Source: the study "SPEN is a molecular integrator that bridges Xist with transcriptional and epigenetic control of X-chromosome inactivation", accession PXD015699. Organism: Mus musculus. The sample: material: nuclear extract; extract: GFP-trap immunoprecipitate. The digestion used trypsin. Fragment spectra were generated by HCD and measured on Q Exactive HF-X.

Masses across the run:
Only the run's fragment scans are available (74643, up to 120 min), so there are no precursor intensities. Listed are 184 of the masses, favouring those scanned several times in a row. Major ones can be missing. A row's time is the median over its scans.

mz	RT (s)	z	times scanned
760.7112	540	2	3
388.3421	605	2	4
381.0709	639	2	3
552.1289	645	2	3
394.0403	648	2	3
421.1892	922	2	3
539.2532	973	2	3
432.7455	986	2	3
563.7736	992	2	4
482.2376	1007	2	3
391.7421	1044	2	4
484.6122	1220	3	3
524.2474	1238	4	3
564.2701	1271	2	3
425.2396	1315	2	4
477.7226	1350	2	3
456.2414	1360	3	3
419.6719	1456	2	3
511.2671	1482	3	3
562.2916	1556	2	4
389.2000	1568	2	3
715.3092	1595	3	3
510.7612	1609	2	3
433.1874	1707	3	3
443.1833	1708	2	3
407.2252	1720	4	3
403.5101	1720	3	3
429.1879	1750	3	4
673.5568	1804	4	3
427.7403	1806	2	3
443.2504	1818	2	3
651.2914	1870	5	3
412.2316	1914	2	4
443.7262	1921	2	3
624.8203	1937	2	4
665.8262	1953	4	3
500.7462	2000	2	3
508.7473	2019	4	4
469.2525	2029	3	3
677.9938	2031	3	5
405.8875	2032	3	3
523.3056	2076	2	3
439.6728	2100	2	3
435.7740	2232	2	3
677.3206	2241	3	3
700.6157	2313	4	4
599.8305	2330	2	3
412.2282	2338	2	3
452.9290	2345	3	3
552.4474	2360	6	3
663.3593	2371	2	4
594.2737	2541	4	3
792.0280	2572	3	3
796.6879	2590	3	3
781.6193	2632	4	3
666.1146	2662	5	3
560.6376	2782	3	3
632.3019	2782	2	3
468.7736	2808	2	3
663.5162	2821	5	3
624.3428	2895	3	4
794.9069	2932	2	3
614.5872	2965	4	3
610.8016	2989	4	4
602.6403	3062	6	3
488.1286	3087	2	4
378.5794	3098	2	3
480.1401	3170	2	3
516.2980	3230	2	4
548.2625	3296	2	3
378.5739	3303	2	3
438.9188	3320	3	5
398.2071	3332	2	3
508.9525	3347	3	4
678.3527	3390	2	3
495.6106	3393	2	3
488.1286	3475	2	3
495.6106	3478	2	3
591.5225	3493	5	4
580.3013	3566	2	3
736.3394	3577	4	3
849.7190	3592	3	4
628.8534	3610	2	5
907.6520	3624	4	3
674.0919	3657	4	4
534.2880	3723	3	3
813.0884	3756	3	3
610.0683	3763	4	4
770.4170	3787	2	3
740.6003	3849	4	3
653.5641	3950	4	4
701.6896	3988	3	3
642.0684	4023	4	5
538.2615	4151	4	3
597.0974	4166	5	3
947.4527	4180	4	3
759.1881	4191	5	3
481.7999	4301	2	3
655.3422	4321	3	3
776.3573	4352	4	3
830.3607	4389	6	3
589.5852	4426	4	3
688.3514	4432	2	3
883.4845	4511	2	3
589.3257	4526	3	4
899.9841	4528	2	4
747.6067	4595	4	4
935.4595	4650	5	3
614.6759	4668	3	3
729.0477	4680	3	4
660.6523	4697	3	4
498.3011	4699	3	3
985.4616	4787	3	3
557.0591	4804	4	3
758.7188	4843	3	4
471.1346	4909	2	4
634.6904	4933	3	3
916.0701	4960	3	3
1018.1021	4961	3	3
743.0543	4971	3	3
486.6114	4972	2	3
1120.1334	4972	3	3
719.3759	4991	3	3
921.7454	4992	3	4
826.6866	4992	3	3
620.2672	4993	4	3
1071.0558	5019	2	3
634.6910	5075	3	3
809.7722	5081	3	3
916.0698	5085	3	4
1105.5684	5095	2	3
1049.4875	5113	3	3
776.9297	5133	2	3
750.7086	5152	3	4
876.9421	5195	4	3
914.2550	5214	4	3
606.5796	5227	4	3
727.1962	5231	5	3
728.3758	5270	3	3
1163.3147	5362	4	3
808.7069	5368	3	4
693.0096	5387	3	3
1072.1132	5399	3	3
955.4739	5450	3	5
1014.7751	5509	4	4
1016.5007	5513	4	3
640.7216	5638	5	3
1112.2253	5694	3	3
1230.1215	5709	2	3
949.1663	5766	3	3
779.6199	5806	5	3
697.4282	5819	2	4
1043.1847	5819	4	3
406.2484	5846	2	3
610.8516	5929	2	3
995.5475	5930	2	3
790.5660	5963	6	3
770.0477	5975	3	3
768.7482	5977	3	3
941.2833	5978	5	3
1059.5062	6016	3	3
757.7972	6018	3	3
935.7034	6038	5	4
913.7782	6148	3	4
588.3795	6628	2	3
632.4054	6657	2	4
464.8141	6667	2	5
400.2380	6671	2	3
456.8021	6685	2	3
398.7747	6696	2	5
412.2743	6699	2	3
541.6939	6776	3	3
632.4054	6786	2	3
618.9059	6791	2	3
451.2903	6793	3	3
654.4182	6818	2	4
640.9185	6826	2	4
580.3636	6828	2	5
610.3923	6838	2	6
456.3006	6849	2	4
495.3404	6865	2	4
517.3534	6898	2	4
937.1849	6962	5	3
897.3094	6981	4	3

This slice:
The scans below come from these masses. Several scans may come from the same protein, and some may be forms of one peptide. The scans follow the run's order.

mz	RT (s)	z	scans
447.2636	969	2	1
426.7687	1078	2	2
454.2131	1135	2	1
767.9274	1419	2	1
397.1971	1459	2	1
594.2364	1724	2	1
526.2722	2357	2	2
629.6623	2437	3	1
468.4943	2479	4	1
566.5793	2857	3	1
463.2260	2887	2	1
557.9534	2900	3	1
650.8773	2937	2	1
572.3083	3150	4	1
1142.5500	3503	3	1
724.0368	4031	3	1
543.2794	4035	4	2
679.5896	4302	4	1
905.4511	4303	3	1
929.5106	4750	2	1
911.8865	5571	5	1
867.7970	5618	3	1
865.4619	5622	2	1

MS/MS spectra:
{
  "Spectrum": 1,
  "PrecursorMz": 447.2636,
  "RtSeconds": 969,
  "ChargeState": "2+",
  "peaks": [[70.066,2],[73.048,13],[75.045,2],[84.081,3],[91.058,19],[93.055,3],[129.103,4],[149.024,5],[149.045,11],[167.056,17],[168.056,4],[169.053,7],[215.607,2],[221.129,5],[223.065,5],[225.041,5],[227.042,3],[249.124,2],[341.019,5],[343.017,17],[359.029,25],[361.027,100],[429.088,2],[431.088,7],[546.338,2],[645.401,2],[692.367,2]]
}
Possible peptides:
* TFVKDRK (prob. 0.90)
Source protein: DNA replication licensing factor MCM6 (Mcm6, P97311)
Fragment matches:
* 84.081 = Imm-K-NH3
* 129.103 = y1-H2O
* 221.129 = a2
* 249.124 = b2
* 546.338 = y4
* 645.401 = y5

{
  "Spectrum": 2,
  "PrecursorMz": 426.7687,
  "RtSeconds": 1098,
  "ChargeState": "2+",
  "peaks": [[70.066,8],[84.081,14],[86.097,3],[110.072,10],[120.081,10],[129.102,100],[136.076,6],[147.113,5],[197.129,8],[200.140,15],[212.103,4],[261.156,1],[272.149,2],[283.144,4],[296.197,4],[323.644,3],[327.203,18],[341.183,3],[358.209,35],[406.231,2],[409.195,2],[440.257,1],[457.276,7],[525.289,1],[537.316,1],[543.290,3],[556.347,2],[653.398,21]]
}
Possible peptides:
* AKPVVPNK (prob. 0.99)
Source protein: MAP7 domain-containing protein 2 (Map7d2, A2AG50)
Fragment matches:
* 70.066 = Imm-P
* 84.081 = Imm-K-NH3
* 129.102 = y1-H2O
* 147.113 = y1
* 200.140 = b2
* 261.156 = y2
* 296.197 = PVV internal
* 327.203 = y6 2+
* 341.183 = y3-NH3
* 358.209 = y3
* 457.276 = y4
* 556.347 = y5
* 653.398 = y6

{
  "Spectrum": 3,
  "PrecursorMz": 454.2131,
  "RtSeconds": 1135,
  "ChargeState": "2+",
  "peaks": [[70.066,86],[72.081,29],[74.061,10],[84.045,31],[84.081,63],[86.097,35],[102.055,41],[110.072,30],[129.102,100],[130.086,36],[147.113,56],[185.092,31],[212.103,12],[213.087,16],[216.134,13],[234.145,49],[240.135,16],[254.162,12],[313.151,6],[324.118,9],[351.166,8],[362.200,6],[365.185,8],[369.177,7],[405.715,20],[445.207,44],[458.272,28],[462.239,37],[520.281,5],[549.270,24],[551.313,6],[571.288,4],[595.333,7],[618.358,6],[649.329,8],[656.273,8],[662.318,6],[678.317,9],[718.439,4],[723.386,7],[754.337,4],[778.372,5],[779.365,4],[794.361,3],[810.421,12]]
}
Possible peptides:
* QTESPMSK (prob. 0.99)
Source protein: MAP7 domain-containing protein 2 (Map7d2, A2AG50)
Fragment matches:
* 70.066 = Imm-P
* 74.061 = Imm-T
* 84.045 = Imm-E-H2O
* 84.081 = Imm-K-NH3
* 102.055 = Imm-E
* 129.102 = y1-H2O
* 130.086 = y1-NH3
* 147.113 = y1
* 185.092 = SP internal
* 212.103 = b2-H2O
* 213.087 = b2-NH3
* 216.134 = y2-H2O
* 234.145 = y2
* 365.185 = y3
* 445.207 = precursor-H2O 2+
* 462.239 = y4
* 549.270 = y5
* 656.273 = b6-H2O
* 678.317 = y6
* 779.365 = y7

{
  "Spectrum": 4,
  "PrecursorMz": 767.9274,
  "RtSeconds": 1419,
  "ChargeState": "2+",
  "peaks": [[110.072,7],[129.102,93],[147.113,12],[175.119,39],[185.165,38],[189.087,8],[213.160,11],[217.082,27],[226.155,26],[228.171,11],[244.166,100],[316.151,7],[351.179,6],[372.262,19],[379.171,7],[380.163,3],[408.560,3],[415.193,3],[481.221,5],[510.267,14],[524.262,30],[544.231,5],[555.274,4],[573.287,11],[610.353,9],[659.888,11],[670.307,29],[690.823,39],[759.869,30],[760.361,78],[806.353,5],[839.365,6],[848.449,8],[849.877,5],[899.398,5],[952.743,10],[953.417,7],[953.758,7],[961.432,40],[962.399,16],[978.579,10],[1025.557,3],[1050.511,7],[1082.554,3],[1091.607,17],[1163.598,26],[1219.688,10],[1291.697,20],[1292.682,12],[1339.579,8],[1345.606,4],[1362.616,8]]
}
Possible peptides:
* SEVKESKDFIKPK (prob. 0.99)
Source protein: Serine/threonine-protein kinase DCLK2 (Dclk2, Q6PGN3)
Fragment matches:
* 129.102 = y1-H2O
* 147.113 = y1
* 189.087 = a2
* 217.082 = b2
* 226.155 = y2-H2O
* 244.166 = y2
* 316.151 = b3
* 372.262 = y3
* 555.274 = b5-H2O
* 573.287 = b5
* 610.353 = y10 2+
* 659.888 = y11 2+
* 1050.511 = b9
* 1091.607 = y9
* 1163.598 = b10
* 1219.688 = y10
* 1291.697 = b11

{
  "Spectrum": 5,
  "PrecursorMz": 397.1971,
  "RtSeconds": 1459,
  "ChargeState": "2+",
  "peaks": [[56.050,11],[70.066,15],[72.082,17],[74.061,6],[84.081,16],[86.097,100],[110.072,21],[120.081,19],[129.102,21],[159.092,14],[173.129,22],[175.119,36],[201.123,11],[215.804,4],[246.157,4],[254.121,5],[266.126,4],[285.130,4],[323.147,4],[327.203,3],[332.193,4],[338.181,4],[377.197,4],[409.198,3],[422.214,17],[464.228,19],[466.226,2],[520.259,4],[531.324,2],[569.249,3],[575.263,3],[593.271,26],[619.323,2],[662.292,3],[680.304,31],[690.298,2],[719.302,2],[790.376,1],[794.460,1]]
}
Possible peptides:
* LSESMAR (prob. 0.99)
Source protein: DNA replication licensing factor MCM6 (Mcm6, P97311)
Fragment matches:
* 86.097 = Imm-L/I
* 173.129 = a2
* 175.119 = y1
* 201.123 = b2
* 246.157 = y2
* 377.197 = y3
* 464.228 = y4
* 575.263 = y5-H2O
* 593.271 = y5
* 662.292 = y6-H2O
* 680.304 = y6

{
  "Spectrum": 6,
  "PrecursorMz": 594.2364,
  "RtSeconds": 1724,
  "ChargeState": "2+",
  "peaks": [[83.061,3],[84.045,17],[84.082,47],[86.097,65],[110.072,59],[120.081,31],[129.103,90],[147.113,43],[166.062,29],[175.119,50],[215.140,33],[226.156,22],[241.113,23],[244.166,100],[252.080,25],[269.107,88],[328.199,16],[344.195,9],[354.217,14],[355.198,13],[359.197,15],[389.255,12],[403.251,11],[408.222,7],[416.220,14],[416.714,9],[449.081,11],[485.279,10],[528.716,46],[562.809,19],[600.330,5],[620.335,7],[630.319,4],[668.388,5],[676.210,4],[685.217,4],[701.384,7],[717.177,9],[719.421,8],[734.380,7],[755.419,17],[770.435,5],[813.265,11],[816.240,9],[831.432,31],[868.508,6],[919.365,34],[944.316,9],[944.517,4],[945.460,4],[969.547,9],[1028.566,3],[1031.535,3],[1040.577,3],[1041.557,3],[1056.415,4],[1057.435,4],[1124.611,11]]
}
Possible peptides:
* M(ox)HCCD(-h2o)EVQPK (prob. 0.65)
* MH(ox)CCD(-h2o)EVQPK (prob. 0.15)
* M(ox)HCCDE(-h2o)VQPK (prob. 0.05)
* something unlisted (prob. 0.15)
Source protein: DNA replication licensing factor MCM6 (Mcm6, P97311)
Fragment matches under the best match:
* 84.045 = Imm-E-H2O
* 84.082 = Imm-K-NH3
* 110.072 = Imm-H
* 129.103 = y1-H2O
* 147.113 = y1
* 226.156 = y2-H2O
* 244.166 = y2
* 355.198 = y3-NH3
* 600.330 = y5
* 717.177 = b6
* 816.240 = b7
* 944.316 = b8

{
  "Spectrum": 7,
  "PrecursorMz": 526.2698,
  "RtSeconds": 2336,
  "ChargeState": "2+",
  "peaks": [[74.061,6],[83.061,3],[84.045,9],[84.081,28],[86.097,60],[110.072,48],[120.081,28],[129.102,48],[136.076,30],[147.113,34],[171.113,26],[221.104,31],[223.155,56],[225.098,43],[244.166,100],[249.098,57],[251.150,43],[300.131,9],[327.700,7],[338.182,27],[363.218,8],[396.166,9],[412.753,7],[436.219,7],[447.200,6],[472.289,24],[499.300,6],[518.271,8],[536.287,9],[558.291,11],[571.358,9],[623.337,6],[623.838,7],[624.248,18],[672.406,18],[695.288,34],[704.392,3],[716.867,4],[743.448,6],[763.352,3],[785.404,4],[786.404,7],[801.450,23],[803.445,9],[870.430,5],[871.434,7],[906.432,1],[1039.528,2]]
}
Possible peptides:
* (pyro)-QHFNNALPK (prob. 0.99)
Source protein: Serine/threonine-protein kinase DCLK2 (Dclk2, Q6PGN3)
Fragment matches:
* 84.045 = a1
* 84.081 = Imm-K-NH3
* 86.097 = Imm-L/I
* 110.072 = Imm-H
* 120.081 = Imm-F
* 129.102 = y1-H2O
* 147.113 = y1
* 221.104 = a2
* 244.166 = y2
* 249.098 = b2
* 300.131 = NNA internal
* 396.166 = b3
* 447.200 = FNNA internal
* 624.248 = b5
* 695.288 = b6
* 803.445 = y7

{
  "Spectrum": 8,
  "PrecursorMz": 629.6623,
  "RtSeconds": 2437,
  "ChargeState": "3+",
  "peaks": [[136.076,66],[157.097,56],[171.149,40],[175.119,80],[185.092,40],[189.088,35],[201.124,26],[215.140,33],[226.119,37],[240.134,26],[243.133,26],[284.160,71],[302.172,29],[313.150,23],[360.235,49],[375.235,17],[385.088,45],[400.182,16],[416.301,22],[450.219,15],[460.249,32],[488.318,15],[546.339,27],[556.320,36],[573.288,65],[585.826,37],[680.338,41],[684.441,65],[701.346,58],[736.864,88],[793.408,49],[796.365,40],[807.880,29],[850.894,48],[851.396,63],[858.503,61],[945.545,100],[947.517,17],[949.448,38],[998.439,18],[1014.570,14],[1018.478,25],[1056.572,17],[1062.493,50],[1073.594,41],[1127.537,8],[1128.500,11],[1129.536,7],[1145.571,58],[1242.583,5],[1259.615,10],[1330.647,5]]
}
Possible peptides:
* TSILAAANPVSGHYDRSK (prob. 0.90)
Source protein: DNA replication licensing factor MCM6 (Mcm6, P97311)
Fragment matches:
* 136.076 = Imm-Y
* 189.088 = b2
* 284.160 = b3-H2O
* 302.172 = b3
* 573.288 = y10 2+
* 701.346 = y13 2+
* 736.864 = y14 2+
* 793.408 = y15 2+
* 949.448 = y8
* 1145.571 = y10
* 1242.583 = y11-NH3
* 1259.615 = y11
* 1330.647 = y12
Probably mixed in: SPQSSSPVLLSR [z=2] - y1 175.119, b2 185.092, b3 313.150, y3 375.235, b4 400.182, y4 488.318, y6 684.441, y8 858.503, y10 1073.594

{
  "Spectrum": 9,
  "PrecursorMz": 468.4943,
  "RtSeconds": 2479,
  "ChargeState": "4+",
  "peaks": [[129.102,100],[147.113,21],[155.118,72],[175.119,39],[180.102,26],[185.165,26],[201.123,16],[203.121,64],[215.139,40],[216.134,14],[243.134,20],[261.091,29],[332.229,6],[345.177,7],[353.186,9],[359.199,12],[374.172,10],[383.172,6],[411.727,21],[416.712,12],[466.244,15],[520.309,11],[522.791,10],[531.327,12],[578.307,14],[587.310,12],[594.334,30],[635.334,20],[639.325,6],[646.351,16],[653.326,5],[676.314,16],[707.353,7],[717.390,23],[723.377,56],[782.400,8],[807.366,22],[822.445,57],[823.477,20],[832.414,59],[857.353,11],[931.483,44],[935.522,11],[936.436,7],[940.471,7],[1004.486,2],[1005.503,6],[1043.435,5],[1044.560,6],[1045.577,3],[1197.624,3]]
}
Possible peptides:
* ISKESEDFIVEQYKR (prob. 0.99)
Source protein: DNA replication licensing factor MCM6 (Mcm6, P97311)
Fragment matches:
* 175.119 = y1
* 201.123 = b2
* 345.177 = SKE internal
* 353.186 = y5-H2O 2+
* 411.727 = y6 2+
* 594.334 = y4
* 707.353 = y11 2+
* 723.377 = y5
* 822.445 = y6
* 935.522 = y7
* 936.436 = b8
* 1197.624 = y9
Probably mixed in: LM(ox)GFASFDSTKGK [z=3] - y1 147.113, y3 332.229, y5 520.309, y6 635.334, y7 782.400, y9 940.471

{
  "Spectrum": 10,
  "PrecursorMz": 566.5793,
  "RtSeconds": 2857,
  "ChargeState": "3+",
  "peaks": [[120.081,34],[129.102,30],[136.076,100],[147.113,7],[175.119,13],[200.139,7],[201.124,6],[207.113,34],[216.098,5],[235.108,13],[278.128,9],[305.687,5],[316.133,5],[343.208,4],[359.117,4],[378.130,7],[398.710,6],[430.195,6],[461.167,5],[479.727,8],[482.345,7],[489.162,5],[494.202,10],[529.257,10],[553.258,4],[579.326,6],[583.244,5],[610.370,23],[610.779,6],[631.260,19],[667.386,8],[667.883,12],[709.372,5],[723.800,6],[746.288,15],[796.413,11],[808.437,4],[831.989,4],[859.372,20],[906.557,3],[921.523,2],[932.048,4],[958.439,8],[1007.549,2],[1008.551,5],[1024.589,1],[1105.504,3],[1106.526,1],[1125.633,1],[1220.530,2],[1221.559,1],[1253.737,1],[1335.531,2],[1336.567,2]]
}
Possible peptides:
* YAQDDFVLDHSECR (prob. 0.99)
Source protein: Serine/threonine-protein kinase DCLK2 (Dclk2, Q6PGN3)
Fragment matches:
* 120.081 = Imm-F
* 136.076 = Imm-Y
* 175.119 = y1
* 207.113 = a2
* 235.108 = b2
* 278.128 = y2
* 316.133 = y5 2+
* 359.117 = QDD internal
* 378.130 = DDF internal
* 430.195 = y7 2+
* 461.167 = b4-NH3
* 479.727 = y8 2+
* 494.202 = y4
* 553.258 = y9 2+
* 610.779 = y10 2+
* 631.260 = y5
* 723.800 = y12-NH3 2+
* 746.288 = y6
* 859.372 = y7
* 958.439 = y8
* 1105.504 = y9
* 1220.530 = y10

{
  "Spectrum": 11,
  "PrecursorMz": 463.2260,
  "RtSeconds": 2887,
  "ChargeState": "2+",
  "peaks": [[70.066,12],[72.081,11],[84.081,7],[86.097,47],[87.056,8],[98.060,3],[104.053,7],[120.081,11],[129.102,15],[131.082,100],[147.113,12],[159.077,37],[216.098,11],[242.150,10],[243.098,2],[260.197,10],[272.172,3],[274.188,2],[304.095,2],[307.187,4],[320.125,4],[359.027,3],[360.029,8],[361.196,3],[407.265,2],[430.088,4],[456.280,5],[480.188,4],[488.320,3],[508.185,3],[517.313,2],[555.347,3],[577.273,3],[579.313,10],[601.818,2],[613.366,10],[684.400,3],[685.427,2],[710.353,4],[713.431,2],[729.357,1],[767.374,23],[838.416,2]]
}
Possible peptides:
* SAGMDGFLK (prob. 0.99)
Source protein: MAP7 domain-containing protein 2 (Map7d2, A2AG50)
Fragment matches:
* 84.081 = Imm-K-NH3
* 86.097 = Imm-L/I
* 104.053 = Imm-M
* 120.081 = Imm-F
* 129.102 = y1-H2O
* 131.082 = a2
* 147.113 = y1
* 159.077 = b2
* 216.098 = b3
* 260.197 = y2
* 304.095 = GMD internal
* 320.125 = DGF internal
* 407.265 = y3
* 579.313 = y5
* 710.353 = y6
* 767.374 = y7
* 838.416 = y8

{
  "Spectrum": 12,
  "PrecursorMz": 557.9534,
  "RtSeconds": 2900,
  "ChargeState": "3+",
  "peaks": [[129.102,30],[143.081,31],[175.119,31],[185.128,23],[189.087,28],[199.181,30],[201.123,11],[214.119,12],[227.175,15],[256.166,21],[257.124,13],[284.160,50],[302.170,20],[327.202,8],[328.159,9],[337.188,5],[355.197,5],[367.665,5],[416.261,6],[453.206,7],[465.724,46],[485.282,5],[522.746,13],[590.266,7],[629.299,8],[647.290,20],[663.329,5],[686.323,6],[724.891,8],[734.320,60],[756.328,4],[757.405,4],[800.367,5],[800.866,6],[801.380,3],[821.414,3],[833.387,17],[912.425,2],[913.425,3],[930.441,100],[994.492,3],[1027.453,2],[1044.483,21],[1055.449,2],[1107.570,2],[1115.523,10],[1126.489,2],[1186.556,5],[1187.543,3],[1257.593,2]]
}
Relative to scan 8, this peptide measures about 215.13 Da lighter. Recurring here: scan 8's b2 and b3. Moved by the same mass, divided by the ion's charge: that scan's y8 to 734.320 (y6 here), y10 to 930.441 (y8 here), y10 2+ to 465.724 (y8 2+ here), y11 to 1044.483 (y9 here), y12 to 1115.523 (y10 here).
Possible peptides:
* TSILAAANPVSGHYDR (prob. 0.99)
Source protein: DNA replication licensing factor MCM6 (Mcm6, P97311)
Fragment matches:
* 143.081 = AA internal
* 175.119 = y1
* 185.128 = LA internal
* 189.087 = b2
* 199.181 = IL-CO internal
* 201.123 = SI internal
* 214.119 = AAA internal
* 227.175 = IL internal
* 256.166 = LAA internal
* 257.124 = AAN internal
* 284.160 = b3-H2O
* 302.170 = b3
* 327.202 = LAAA internal
* 328.159 = AAAN internal
* 367.665 = y6 2+
* 453.206 = y3
* 465.724 = y8 2+
* 522.746 = y9 2+
* 590.266 = y4
* 629.299 = y12 2+
* 647.290 = y5
* 734.320 = y6
* 833.387 = y7
* 912.425 = y8-H2O
* 930.441 = y8
* 1027.453 = y9-NH3
* 1044.483 = y9
* 1115.523 = y10
* 1186.556 = y11
* 1257.593 = y12

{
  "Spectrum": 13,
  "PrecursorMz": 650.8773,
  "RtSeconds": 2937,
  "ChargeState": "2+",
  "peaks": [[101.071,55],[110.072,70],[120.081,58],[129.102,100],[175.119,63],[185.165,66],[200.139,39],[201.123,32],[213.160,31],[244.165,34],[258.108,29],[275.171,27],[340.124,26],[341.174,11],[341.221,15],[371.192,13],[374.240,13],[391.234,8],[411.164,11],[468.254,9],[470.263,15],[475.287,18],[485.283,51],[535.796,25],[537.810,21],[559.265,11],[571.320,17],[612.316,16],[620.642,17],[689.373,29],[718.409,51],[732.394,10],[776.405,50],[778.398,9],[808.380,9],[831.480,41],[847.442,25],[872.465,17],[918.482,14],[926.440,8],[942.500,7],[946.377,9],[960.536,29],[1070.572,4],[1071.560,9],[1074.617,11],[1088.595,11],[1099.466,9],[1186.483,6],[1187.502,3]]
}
Possible peptides:
* VLQELGSVTVQK (prob. 0.99)
Source protein: a variant or close relative of Mitochondrial carrier homolog 2 (Mtch2, Q791V5)
Fragment matches:
* 101.071 = Imm-Q
* 129.102 = y1-H2O
* 185.165 = a2
* 213.160 = b2
* 275.171 = y2
* 341.221 = b3
* 371.192 = LQE internal
* 374.240 = y3
* 470.263 = b4
* 475.287 = y4
* 535.796 = y10-H2O 2+
* 718.409 = y7
* 960.536 = y9
* 1071.560 = y10-NH3
* 1088.595 = y10

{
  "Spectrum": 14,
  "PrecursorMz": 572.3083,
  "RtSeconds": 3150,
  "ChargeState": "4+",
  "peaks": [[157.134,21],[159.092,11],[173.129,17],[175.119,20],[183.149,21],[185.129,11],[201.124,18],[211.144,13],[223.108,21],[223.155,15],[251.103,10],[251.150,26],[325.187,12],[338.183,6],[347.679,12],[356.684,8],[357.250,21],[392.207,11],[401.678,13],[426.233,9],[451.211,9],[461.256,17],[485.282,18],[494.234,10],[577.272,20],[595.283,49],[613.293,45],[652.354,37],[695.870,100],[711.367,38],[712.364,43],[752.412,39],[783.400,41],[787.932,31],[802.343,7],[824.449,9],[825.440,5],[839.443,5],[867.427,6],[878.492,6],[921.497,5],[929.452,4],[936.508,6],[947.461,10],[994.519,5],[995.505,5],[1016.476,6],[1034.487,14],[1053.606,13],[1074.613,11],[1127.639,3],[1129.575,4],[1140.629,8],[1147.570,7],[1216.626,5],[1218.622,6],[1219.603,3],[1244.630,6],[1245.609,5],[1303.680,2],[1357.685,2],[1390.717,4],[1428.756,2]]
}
Possible peptides:
* HLSSSTVAISYSPDRALGSPLK (prob. 0.90)
Source protein: MAP7 domain-containing protein 2 (Map7d2, A2AG50)
Fragment matches:
* 157.134 = AI-CO internal
* 173.129 = LS-CO internal
* 183.149 = PL-CO internal
* 185.129 = AI internal
* 201.124 = LS internal
* 211.144 = PL internal
* 223.108 = SY-CO internal
* 223.155 = a2
* 251.103 = SY internal
* 251.150 = b2
* 338.183 = b3
* 347.679 = b7-H2O 2+
* 356.684 = b7 2+
* 357.250 = y3
* 392.207 = b8 2+
* 494.234 = b5-H2O
* 595.283 = b6-H2O
* 613.293 = b6
* 652.354 = y12 2+
* 695.870 = y13 2+
* 712.364 = b7
* 752.412 = y14 2+
* 783.400 = b8
* 787.932 = y15 2+
* 1053.606 = y10
* 1140.629 = y11

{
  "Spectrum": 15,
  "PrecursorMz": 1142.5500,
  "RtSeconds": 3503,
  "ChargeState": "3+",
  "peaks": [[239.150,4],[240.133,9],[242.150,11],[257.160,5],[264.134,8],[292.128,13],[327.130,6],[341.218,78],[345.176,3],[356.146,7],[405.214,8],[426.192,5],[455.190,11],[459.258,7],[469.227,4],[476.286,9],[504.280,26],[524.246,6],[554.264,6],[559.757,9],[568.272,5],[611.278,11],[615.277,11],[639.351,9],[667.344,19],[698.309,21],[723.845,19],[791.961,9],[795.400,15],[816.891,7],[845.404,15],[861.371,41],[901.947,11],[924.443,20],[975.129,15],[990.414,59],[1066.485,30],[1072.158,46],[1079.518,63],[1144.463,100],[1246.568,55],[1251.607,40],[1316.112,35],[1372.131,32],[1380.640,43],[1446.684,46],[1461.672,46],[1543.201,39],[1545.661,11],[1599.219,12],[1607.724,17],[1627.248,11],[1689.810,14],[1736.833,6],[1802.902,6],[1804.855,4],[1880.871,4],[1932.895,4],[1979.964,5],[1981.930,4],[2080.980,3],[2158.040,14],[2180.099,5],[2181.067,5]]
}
Possible peptides:
* VLQYYQESEKPEELGSVTVQKEYSSSFDR (prob. 0.99)
Source protein: Mitochondrial carrier homolog 2 (Mtch2, Q791V5)
Fragment matches:
* 242.150 = LQ internal
* 257.160 = QK internal
* 264.134 = QY-CO internal
* 292.128 = QY internal
* 327.130 = YY internal
* 341.218 = b3
* 345.176 = SEK internal
* 356.146 = PEE internal
* 405.214 = LQY internal
* 455.190 = QYY internal
* 469.227 = PEEL internal
* 476.286 = a4
* 504.280 = b4
* 524.246 = y4
* 559.757 = y9 2+
* 568.272 = LQYY internal
* 611.278 = y5
* 615.277 = y10-NH3 2+
* 639.351 = a5
* 667.344 = b5
* 698.309 = y6
* 723.845 = y12 2+
* 795.400 = b6
* 816.891 = y14 2+
* 845.404 = y15 2+
* 861.371 = y7
* 901.947 = y16 2+
* 924.443 = b7
* 990.414 = y8
* 1079.518 = y19 2+
* 1246.568 = y10
* 1251.607 = y22 2+
* 1316.112 = y23 2+
* 1446.684 = y12
* 1461.672 = y25 2+
* 1543.201 = y26 2+
* 1689.810 = y15
* 1736.833 = b14
* 1802.902 = y16
* 1880.871 = b16
* 1979.964 = b17
* 2080.980 = b18
* 2158.040 = y19

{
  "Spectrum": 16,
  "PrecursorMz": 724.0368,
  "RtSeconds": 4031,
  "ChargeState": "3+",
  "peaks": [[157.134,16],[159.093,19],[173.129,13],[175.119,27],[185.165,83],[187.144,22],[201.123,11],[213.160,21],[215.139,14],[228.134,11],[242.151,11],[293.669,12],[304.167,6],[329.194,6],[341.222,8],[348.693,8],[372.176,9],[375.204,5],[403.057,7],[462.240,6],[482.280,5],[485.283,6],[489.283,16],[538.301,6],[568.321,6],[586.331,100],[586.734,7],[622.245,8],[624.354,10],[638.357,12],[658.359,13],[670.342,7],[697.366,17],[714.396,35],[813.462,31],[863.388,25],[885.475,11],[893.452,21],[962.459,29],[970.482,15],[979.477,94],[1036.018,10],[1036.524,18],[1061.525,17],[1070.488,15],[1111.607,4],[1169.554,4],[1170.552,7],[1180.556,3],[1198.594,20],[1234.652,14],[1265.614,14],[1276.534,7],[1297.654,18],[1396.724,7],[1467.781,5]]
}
Possible peptides:
* VIGDGNFAVVKECVDRYTGK (prob. 0.90)
Source protein: Serine/threonine-protein kinase DCLK2 (Dclk2, Q6PGN3)
Fragment matches:
* 185.165 = a2
* 213.160 = b2
* 304.167 = y5-NH3 2+
* 624.354 = y5
* 893.452 = y16 2+
* 970.482 = y18-H2O 2+
* 979.477 = y18 2+
* 1036.018 = y19 2+
* 1036.524 = y19 2+ iso1
* 1070.488 = y9
* 1198.594 = y10
* 1297.654 = y11
* 1396.724 = y12
* 1467.781 = y13

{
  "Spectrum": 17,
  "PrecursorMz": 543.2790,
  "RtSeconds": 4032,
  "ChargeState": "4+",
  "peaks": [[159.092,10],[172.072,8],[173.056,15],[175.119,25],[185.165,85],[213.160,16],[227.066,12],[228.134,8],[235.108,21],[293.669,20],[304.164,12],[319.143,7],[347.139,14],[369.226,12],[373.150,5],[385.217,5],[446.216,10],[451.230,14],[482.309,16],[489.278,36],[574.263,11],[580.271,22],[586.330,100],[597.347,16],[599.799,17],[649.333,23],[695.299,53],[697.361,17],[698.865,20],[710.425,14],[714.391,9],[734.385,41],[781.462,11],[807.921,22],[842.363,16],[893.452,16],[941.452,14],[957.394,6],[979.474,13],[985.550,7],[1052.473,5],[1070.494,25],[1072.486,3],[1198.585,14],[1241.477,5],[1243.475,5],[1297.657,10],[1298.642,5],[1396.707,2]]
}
The same neutral mass as scan 16, in a different charge state and at about the same time. Shared peaks include scan 16's b2, y9, y10, y11, y16 2+ and y18 2+.
Possible peptides:
* VIGDGNFAVVKECVDRYTGK (prob. 0.90)
Source protein: Serine/threonine-protein kinase DCLK2 (Dclk2, Q6PGN3)
Fragment matches:
* 185.165 = a2
* 213.160 = b2
* 304.164 = y5-NH3 2+
* 319.143 = GNF internal
* 599.799 = y10 2+
* 649.333 = y11 2+
* 698.865 = y12 2+
* 734.385 = y13 2+
* 807.921 = y14 2+
* 893.452 = y16 2+
* 941.452 = y8
* 979.474 = y18 2+
* 1070.494 = y9
* 1198.585 = y10
* 1297.657 = y11

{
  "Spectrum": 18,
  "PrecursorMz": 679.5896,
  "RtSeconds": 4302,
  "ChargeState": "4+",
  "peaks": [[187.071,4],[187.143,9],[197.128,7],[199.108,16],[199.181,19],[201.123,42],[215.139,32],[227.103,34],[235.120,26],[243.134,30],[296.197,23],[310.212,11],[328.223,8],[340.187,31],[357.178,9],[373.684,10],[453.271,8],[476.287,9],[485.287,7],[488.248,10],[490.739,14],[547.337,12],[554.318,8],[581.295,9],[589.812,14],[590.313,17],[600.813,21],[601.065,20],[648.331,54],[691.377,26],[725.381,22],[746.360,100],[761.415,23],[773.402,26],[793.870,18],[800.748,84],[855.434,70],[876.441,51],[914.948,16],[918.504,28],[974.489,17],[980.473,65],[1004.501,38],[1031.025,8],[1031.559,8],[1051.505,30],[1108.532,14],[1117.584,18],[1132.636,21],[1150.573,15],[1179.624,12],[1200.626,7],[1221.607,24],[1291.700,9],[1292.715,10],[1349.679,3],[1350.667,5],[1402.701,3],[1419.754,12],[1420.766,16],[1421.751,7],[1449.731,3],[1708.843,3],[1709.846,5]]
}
Possible peptides:
* KVTSLDELLEGESYVCASNEPFRK as its M+1 isotope (prob. 0.65)
* KVTSLDELLEGESYVACSNEPFRK as its M+1 isotope (prob. 0.05)
* something unlisted (prob. 0.30)
Source protein: Serine/threonine-protein kinase DCLK2 (Dclk2, Q6PGN3), if the peptide is right
Fragment matches under the best match:
* 547.337 = y4
* 773.402 = b7
* 793.870 = y14 2+
* 1051.505 = y9
* 1150.573 = y10

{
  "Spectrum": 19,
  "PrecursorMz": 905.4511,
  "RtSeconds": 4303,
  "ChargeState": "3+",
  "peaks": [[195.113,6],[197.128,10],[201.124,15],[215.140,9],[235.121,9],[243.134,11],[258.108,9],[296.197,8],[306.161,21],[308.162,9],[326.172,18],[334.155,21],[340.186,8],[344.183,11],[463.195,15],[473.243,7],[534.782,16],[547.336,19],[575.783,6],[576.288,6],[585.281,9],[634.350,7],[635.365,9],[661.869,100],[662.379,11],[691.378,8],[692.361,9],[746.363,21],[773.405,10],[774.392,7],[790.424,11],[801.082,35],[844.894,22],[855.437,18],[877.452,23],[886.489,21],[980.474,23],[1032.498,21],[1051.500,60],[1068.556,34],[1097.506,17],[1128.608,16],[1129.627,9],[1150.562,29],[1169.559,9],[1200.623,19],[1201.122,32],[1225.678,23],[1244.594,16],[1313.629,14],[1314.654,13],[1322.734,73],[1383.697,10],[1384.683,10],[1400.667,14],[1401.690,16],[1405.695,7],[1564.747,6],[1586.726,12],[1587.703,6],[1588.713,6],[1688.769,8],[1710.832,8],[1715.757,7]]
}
Possible peptides:
* KVTSLDELLEGESYVCASNEPFRK (prob. 0.90)
Source protein: Serine/threonine-protein kinase DCLK2 (Dclk2, Q6PGN3)
Fragment matches:
* 547.336 = y4
* 575.783 = y10 2+
* 576.288 = y10 2+ iso1
* 692.361 = b13-H2O 2+
* 773.405 = b7
* 774.392 = b14-NH3 2+
* 790.424 = y6
* 877.452 = y7
* 886.489 = b8
* 1051.500 = y9
* 1128.608 = b10
* 1150.562 = y10
* 1313.629 = y11
* 1314.654 = b12
* 1383.697 = b13-H2O
* 1384.683 = b13-NH3
* 1400.667 = y12
* 1401.690 = b13
* 1564.747 = b14
* 1586.726 = y14
* 1715.757 = y15

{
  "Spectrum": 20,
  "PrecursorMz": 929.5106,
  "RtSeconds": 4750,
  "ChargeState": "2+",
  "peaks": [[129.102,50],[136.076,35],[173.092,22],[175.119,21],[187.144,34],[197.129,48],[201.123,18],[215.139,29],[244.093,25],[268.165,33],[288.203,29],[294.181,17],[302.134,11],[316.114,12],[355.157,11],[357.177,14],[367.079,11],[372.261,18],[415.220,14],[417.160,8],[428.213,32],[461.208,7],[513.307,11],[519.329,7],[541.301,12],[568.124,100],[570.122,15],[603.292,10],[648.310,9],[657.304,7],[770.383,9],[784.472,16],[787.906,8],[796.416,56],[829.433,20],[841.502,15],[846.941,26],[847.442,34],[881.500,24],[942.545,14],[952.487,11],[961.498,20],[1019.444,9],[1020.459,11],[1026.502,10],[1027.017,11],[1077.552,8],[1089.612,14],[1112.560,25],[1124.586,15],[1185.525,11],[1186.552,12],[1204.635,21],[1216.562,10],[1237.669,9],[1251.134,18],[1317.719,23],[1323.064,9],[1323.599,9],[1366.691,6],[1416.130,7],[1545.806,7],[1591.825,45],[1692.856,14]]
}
Possible peptides:
* ALQDILDFTGPPAFPKK (prob. 0.99)
Source protein: MAP7 domain-containing protein 2 (Map7d2, A2AG50)
Fragment matches:
* 129.102 = y1-H2O
* 372.261 = y3
* 428.213 = b4
* 513.307 = a5
* 519.329 = y4
* 541.301 = b5
* 784.472 = y7
* 942.545 = y9
* 1089.612 = y10
* 1204.635 = y11
* 1317.719 = y12

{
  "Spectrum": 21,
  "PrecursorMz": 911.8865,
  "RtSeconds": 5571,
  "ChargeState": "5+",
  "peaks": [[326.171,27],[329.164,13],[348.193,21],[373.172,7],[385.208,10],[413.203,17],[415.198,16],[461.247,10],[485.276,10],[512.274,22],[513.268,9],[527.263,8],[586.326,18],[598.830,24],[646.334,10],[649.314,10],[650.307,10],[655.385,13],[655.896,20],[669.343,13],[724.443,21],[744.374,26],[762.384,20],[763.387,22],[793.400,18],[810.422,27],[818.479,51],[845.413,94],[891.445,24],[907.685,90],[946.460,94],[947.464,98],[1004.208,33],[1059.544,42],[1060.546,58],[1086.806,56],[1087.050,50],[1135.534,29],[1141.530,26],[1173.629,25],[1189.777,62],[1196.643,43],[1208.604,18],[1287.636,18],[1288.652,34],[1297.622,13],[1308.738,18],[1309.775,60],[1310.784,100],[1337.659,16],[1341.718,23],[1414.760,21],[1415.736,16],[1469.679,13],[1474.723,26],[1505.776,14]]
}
Possible peptides:
* QANLVHFPPGFQPIPCKPLFFDLALNHVAFPPLEDKLEQK (prob. 0.60)
* something unlisted (prob. 0.40)
Source protein: Signal recognition particle subunit SRP68 (Srp68, Q8BMA6), if the peptide is right
Fragment matches:
* 598.830 = y10 2+
* 646.334 = b6-NH3
* 793.400 = b7-NH3
* 810.422 = b7
* 1196.643 = y10
* 1208.604 = b11
* 1414.760 = y12
* 1415.736 = b13-H2O

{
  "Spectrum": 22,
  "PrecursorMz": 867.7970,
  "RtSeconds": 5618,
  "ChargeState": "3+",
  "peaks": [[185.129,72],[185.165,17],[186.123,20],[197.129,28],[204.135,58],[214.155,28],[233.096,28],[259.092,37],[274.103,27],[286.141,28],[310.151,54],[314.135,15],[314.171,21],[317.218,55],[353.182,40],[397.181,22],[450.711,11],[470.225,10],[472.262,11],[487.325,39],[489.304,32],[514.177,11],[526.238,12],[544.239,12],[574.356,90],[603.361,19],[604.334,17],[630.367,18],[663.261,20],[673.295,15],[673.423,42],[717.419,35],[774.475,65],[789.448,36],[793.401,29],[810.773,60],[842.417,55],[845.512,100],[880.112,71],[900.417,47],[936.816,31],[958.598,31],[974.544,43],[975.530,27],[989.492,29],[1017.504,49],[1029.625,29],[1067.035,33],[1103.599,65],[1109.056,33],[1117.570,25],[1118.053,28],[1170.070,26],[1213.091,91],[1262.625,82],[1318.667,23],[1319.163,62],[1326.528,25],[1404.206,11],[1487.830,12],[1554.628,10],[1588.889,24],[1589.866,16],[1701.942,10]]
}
Possible peptides:
* TAHSFEQVLTDITEAIKLDSGVVK (prob. 0.99)
Source protein: Serine/threonine-protein kinase DCLK2 (Dclk2, Q6PGN3)
Fragment matches:
* 310.151 = b3
* 314.171 = EAI internal
* 397.181 = b4
* 450.711 = b8 2+
* 489.304 = y5
* 526.238 = b5-H2O
* 604.334 = y6
* 630.367 = y12 2+
* 673.295 = b6
* 717.419 = y7
* 845.512 = y8
* 900.417 = b8
* 958.598 = y9
* 1029.625 = y10
* 1170.070 = b22-NH3 2+
* 1487.830 = y14
* 1588.889 = y15
* 1701.942 = y16

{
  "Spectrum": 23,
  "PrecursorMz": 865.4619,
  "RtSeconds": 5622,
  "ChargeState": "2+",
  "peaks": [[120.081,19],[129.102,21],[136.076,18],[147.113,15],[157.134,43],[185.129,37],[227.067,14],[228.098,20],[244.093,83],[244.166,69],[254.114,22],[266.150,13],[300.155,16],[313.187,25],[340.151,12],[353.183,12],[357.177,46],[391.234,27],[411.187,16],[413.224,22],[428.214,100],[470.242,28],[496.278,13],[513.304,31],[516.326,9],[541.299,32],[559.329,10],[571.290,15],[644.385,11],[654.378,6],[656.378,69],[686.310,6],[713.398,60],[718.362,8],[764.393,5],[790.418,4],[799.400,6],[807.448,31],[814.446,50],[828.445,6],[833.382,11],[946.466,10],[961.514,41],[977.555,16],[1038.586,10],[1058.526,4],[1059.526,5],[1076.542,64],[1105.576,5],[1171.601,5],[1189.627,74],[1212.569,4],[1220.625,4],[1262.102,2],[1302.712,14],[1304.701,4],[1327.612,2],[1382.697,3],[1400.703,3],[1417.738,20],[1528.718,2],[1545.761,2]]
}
Compared with scan 20, this peptide measures about 128.10 Da lighter. Recurring here: that scan's b4 and b5. Shifted by that mass: scan 20's y3 to 244.166 (y2 here), y4 to 391.234 (y3 here), y7 to 656.378 (y6 here), y9 to 814.446 (y8 here), y10 to 961.514 (y9 here).
Possible peptides:
* ALQDILDFTGPPAFPK (prob. 0.99)
Source protein: MAP7 domain-containing protein 2 (Map7d2, A2AG50)
Fragment matches:
* 120.081 = Imm-F
* 129.102 = y1-H2O
* 147.113 = y1
* 157.134 = a2
* 185.129 = b2
* 244.093 = QD internal
* 244.166 = y2
* 266.150 = PPA internal
* 313.187 = b3
* 353.183 = TGPP internal
* 357.177 = LQD internal
* 391.234 = y3
* 411.187 = b4-NH3
* 428.214 = b4
* 513.304 = a5
* 541.299 = b5
* 559.329 = y5
* 654.378 = b6
* 656.378 = y6
* 713.398 = y7
* 764.393 = y14-H2O 2+
* 814.446 = y8
* 961.514 = y9
* 1058.526 = y10-H2O
* 1059.526 = y10-H2O iso1
* 1076.542 = y10
* 1171.601 = b11
* 1189.627 = y11
* 1302.712 = y12
* 1400.703 = y13-NH3
* 1417.738 = y13

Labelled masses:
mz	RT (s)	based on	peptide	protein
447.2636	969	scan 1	TFVKDRK	Mcm6
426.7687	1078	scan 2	AKPVVPNK	Map7d2
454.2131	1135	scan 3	QTESPMSK	Map7d2
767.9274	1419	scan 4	SEVKESKDFIKPK	Dclk2
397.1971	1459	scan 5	LSESMAR	Mcm6
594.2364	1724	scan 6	M(ox)HCCD(-h2o)EVQPK (site uncertain)	Mcm6
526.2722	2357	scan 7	(pyro)-QHFNNALPK	Dclk2
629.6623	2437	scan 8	TSILAAANPVSGHYDRSK	Mcm6
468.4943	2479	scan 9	ISKESEDFIVEQYKR	Mcm6
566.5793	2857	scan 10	YAQDDFVLDHSECR	Dclk2
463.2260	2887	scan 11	SAGMDGFLK	Map7d2
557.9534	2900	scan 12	TSILAAANPVSGHYDR	Mcm6
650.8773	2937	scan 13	VLQELGSVTVQK	a variant or close relative of Mtch2
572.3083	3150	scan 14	HLSSSTVAISYSPDRALGSPLK	Map7d2
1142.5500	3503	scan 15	VLQYYQESEKPEELGSVTVQKEYSSSFDR	Mtch2
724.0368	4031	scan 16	VIGDGNFAVVKECVDRYTGK	Dclk2
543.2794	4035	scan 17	VIGDGNFAVVKECVDRYTGK	Dclk2
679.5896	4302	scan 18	KVTSLDELLEGESYVCASNEPFRK as its M+1 isotope (uncertain)	Dclk2, if the peptide is right
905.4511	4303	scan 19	KVTSLDELLEGESYVCASNEPFRK	Dclk2
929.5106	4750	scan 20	ALQDILDFTGPPAFPKK	Map7d2
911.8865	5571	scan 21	QANLVHFPPGFQPIPCKPLFFDLALNHVAFPPLEDKLEQK (uncertain)	Srp68, if the peptide is right
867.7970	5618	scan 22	TAHSFEQVLTDITEAIKLDSGVVK	Dclk2
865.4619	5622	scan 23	ALQDILDFTGPPAFPK	Map7d2

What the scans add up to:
- Scans 1, 5, 6, 8, 9 and 12: 6 peptides of DNA replication licensing factor MCM6 (Mcm6, P97311). These scans cover residues 96-102, 497-514, 586-600 and 627-643 of its 821 residues.
- Scans 2, 3, 11, 14, 20 and 23: 6 peptides of MAP7 domain-containing protein 2 (Map7d2, A2AG50). These scans cover residues 64-72, 229-258, 628-635 and 734-750 of its 781 residues.
- Scans 4, 7, 10, 16, 17, 19 and 22: 6 peptides of Serine/threonine-protein kinase DCLK2 (Dclk2, Q6PGN3). These scans cover residues 131-154, 184-196, 219-242, 275-288, 398-417 and 670-678 of its 756 residues. Scan 18 may belong here too.
- Scans 13 and 15: 2 peptides of Mitochondrial carrier homolog 2 (Mtch2, Q791V5) or of its close relatives.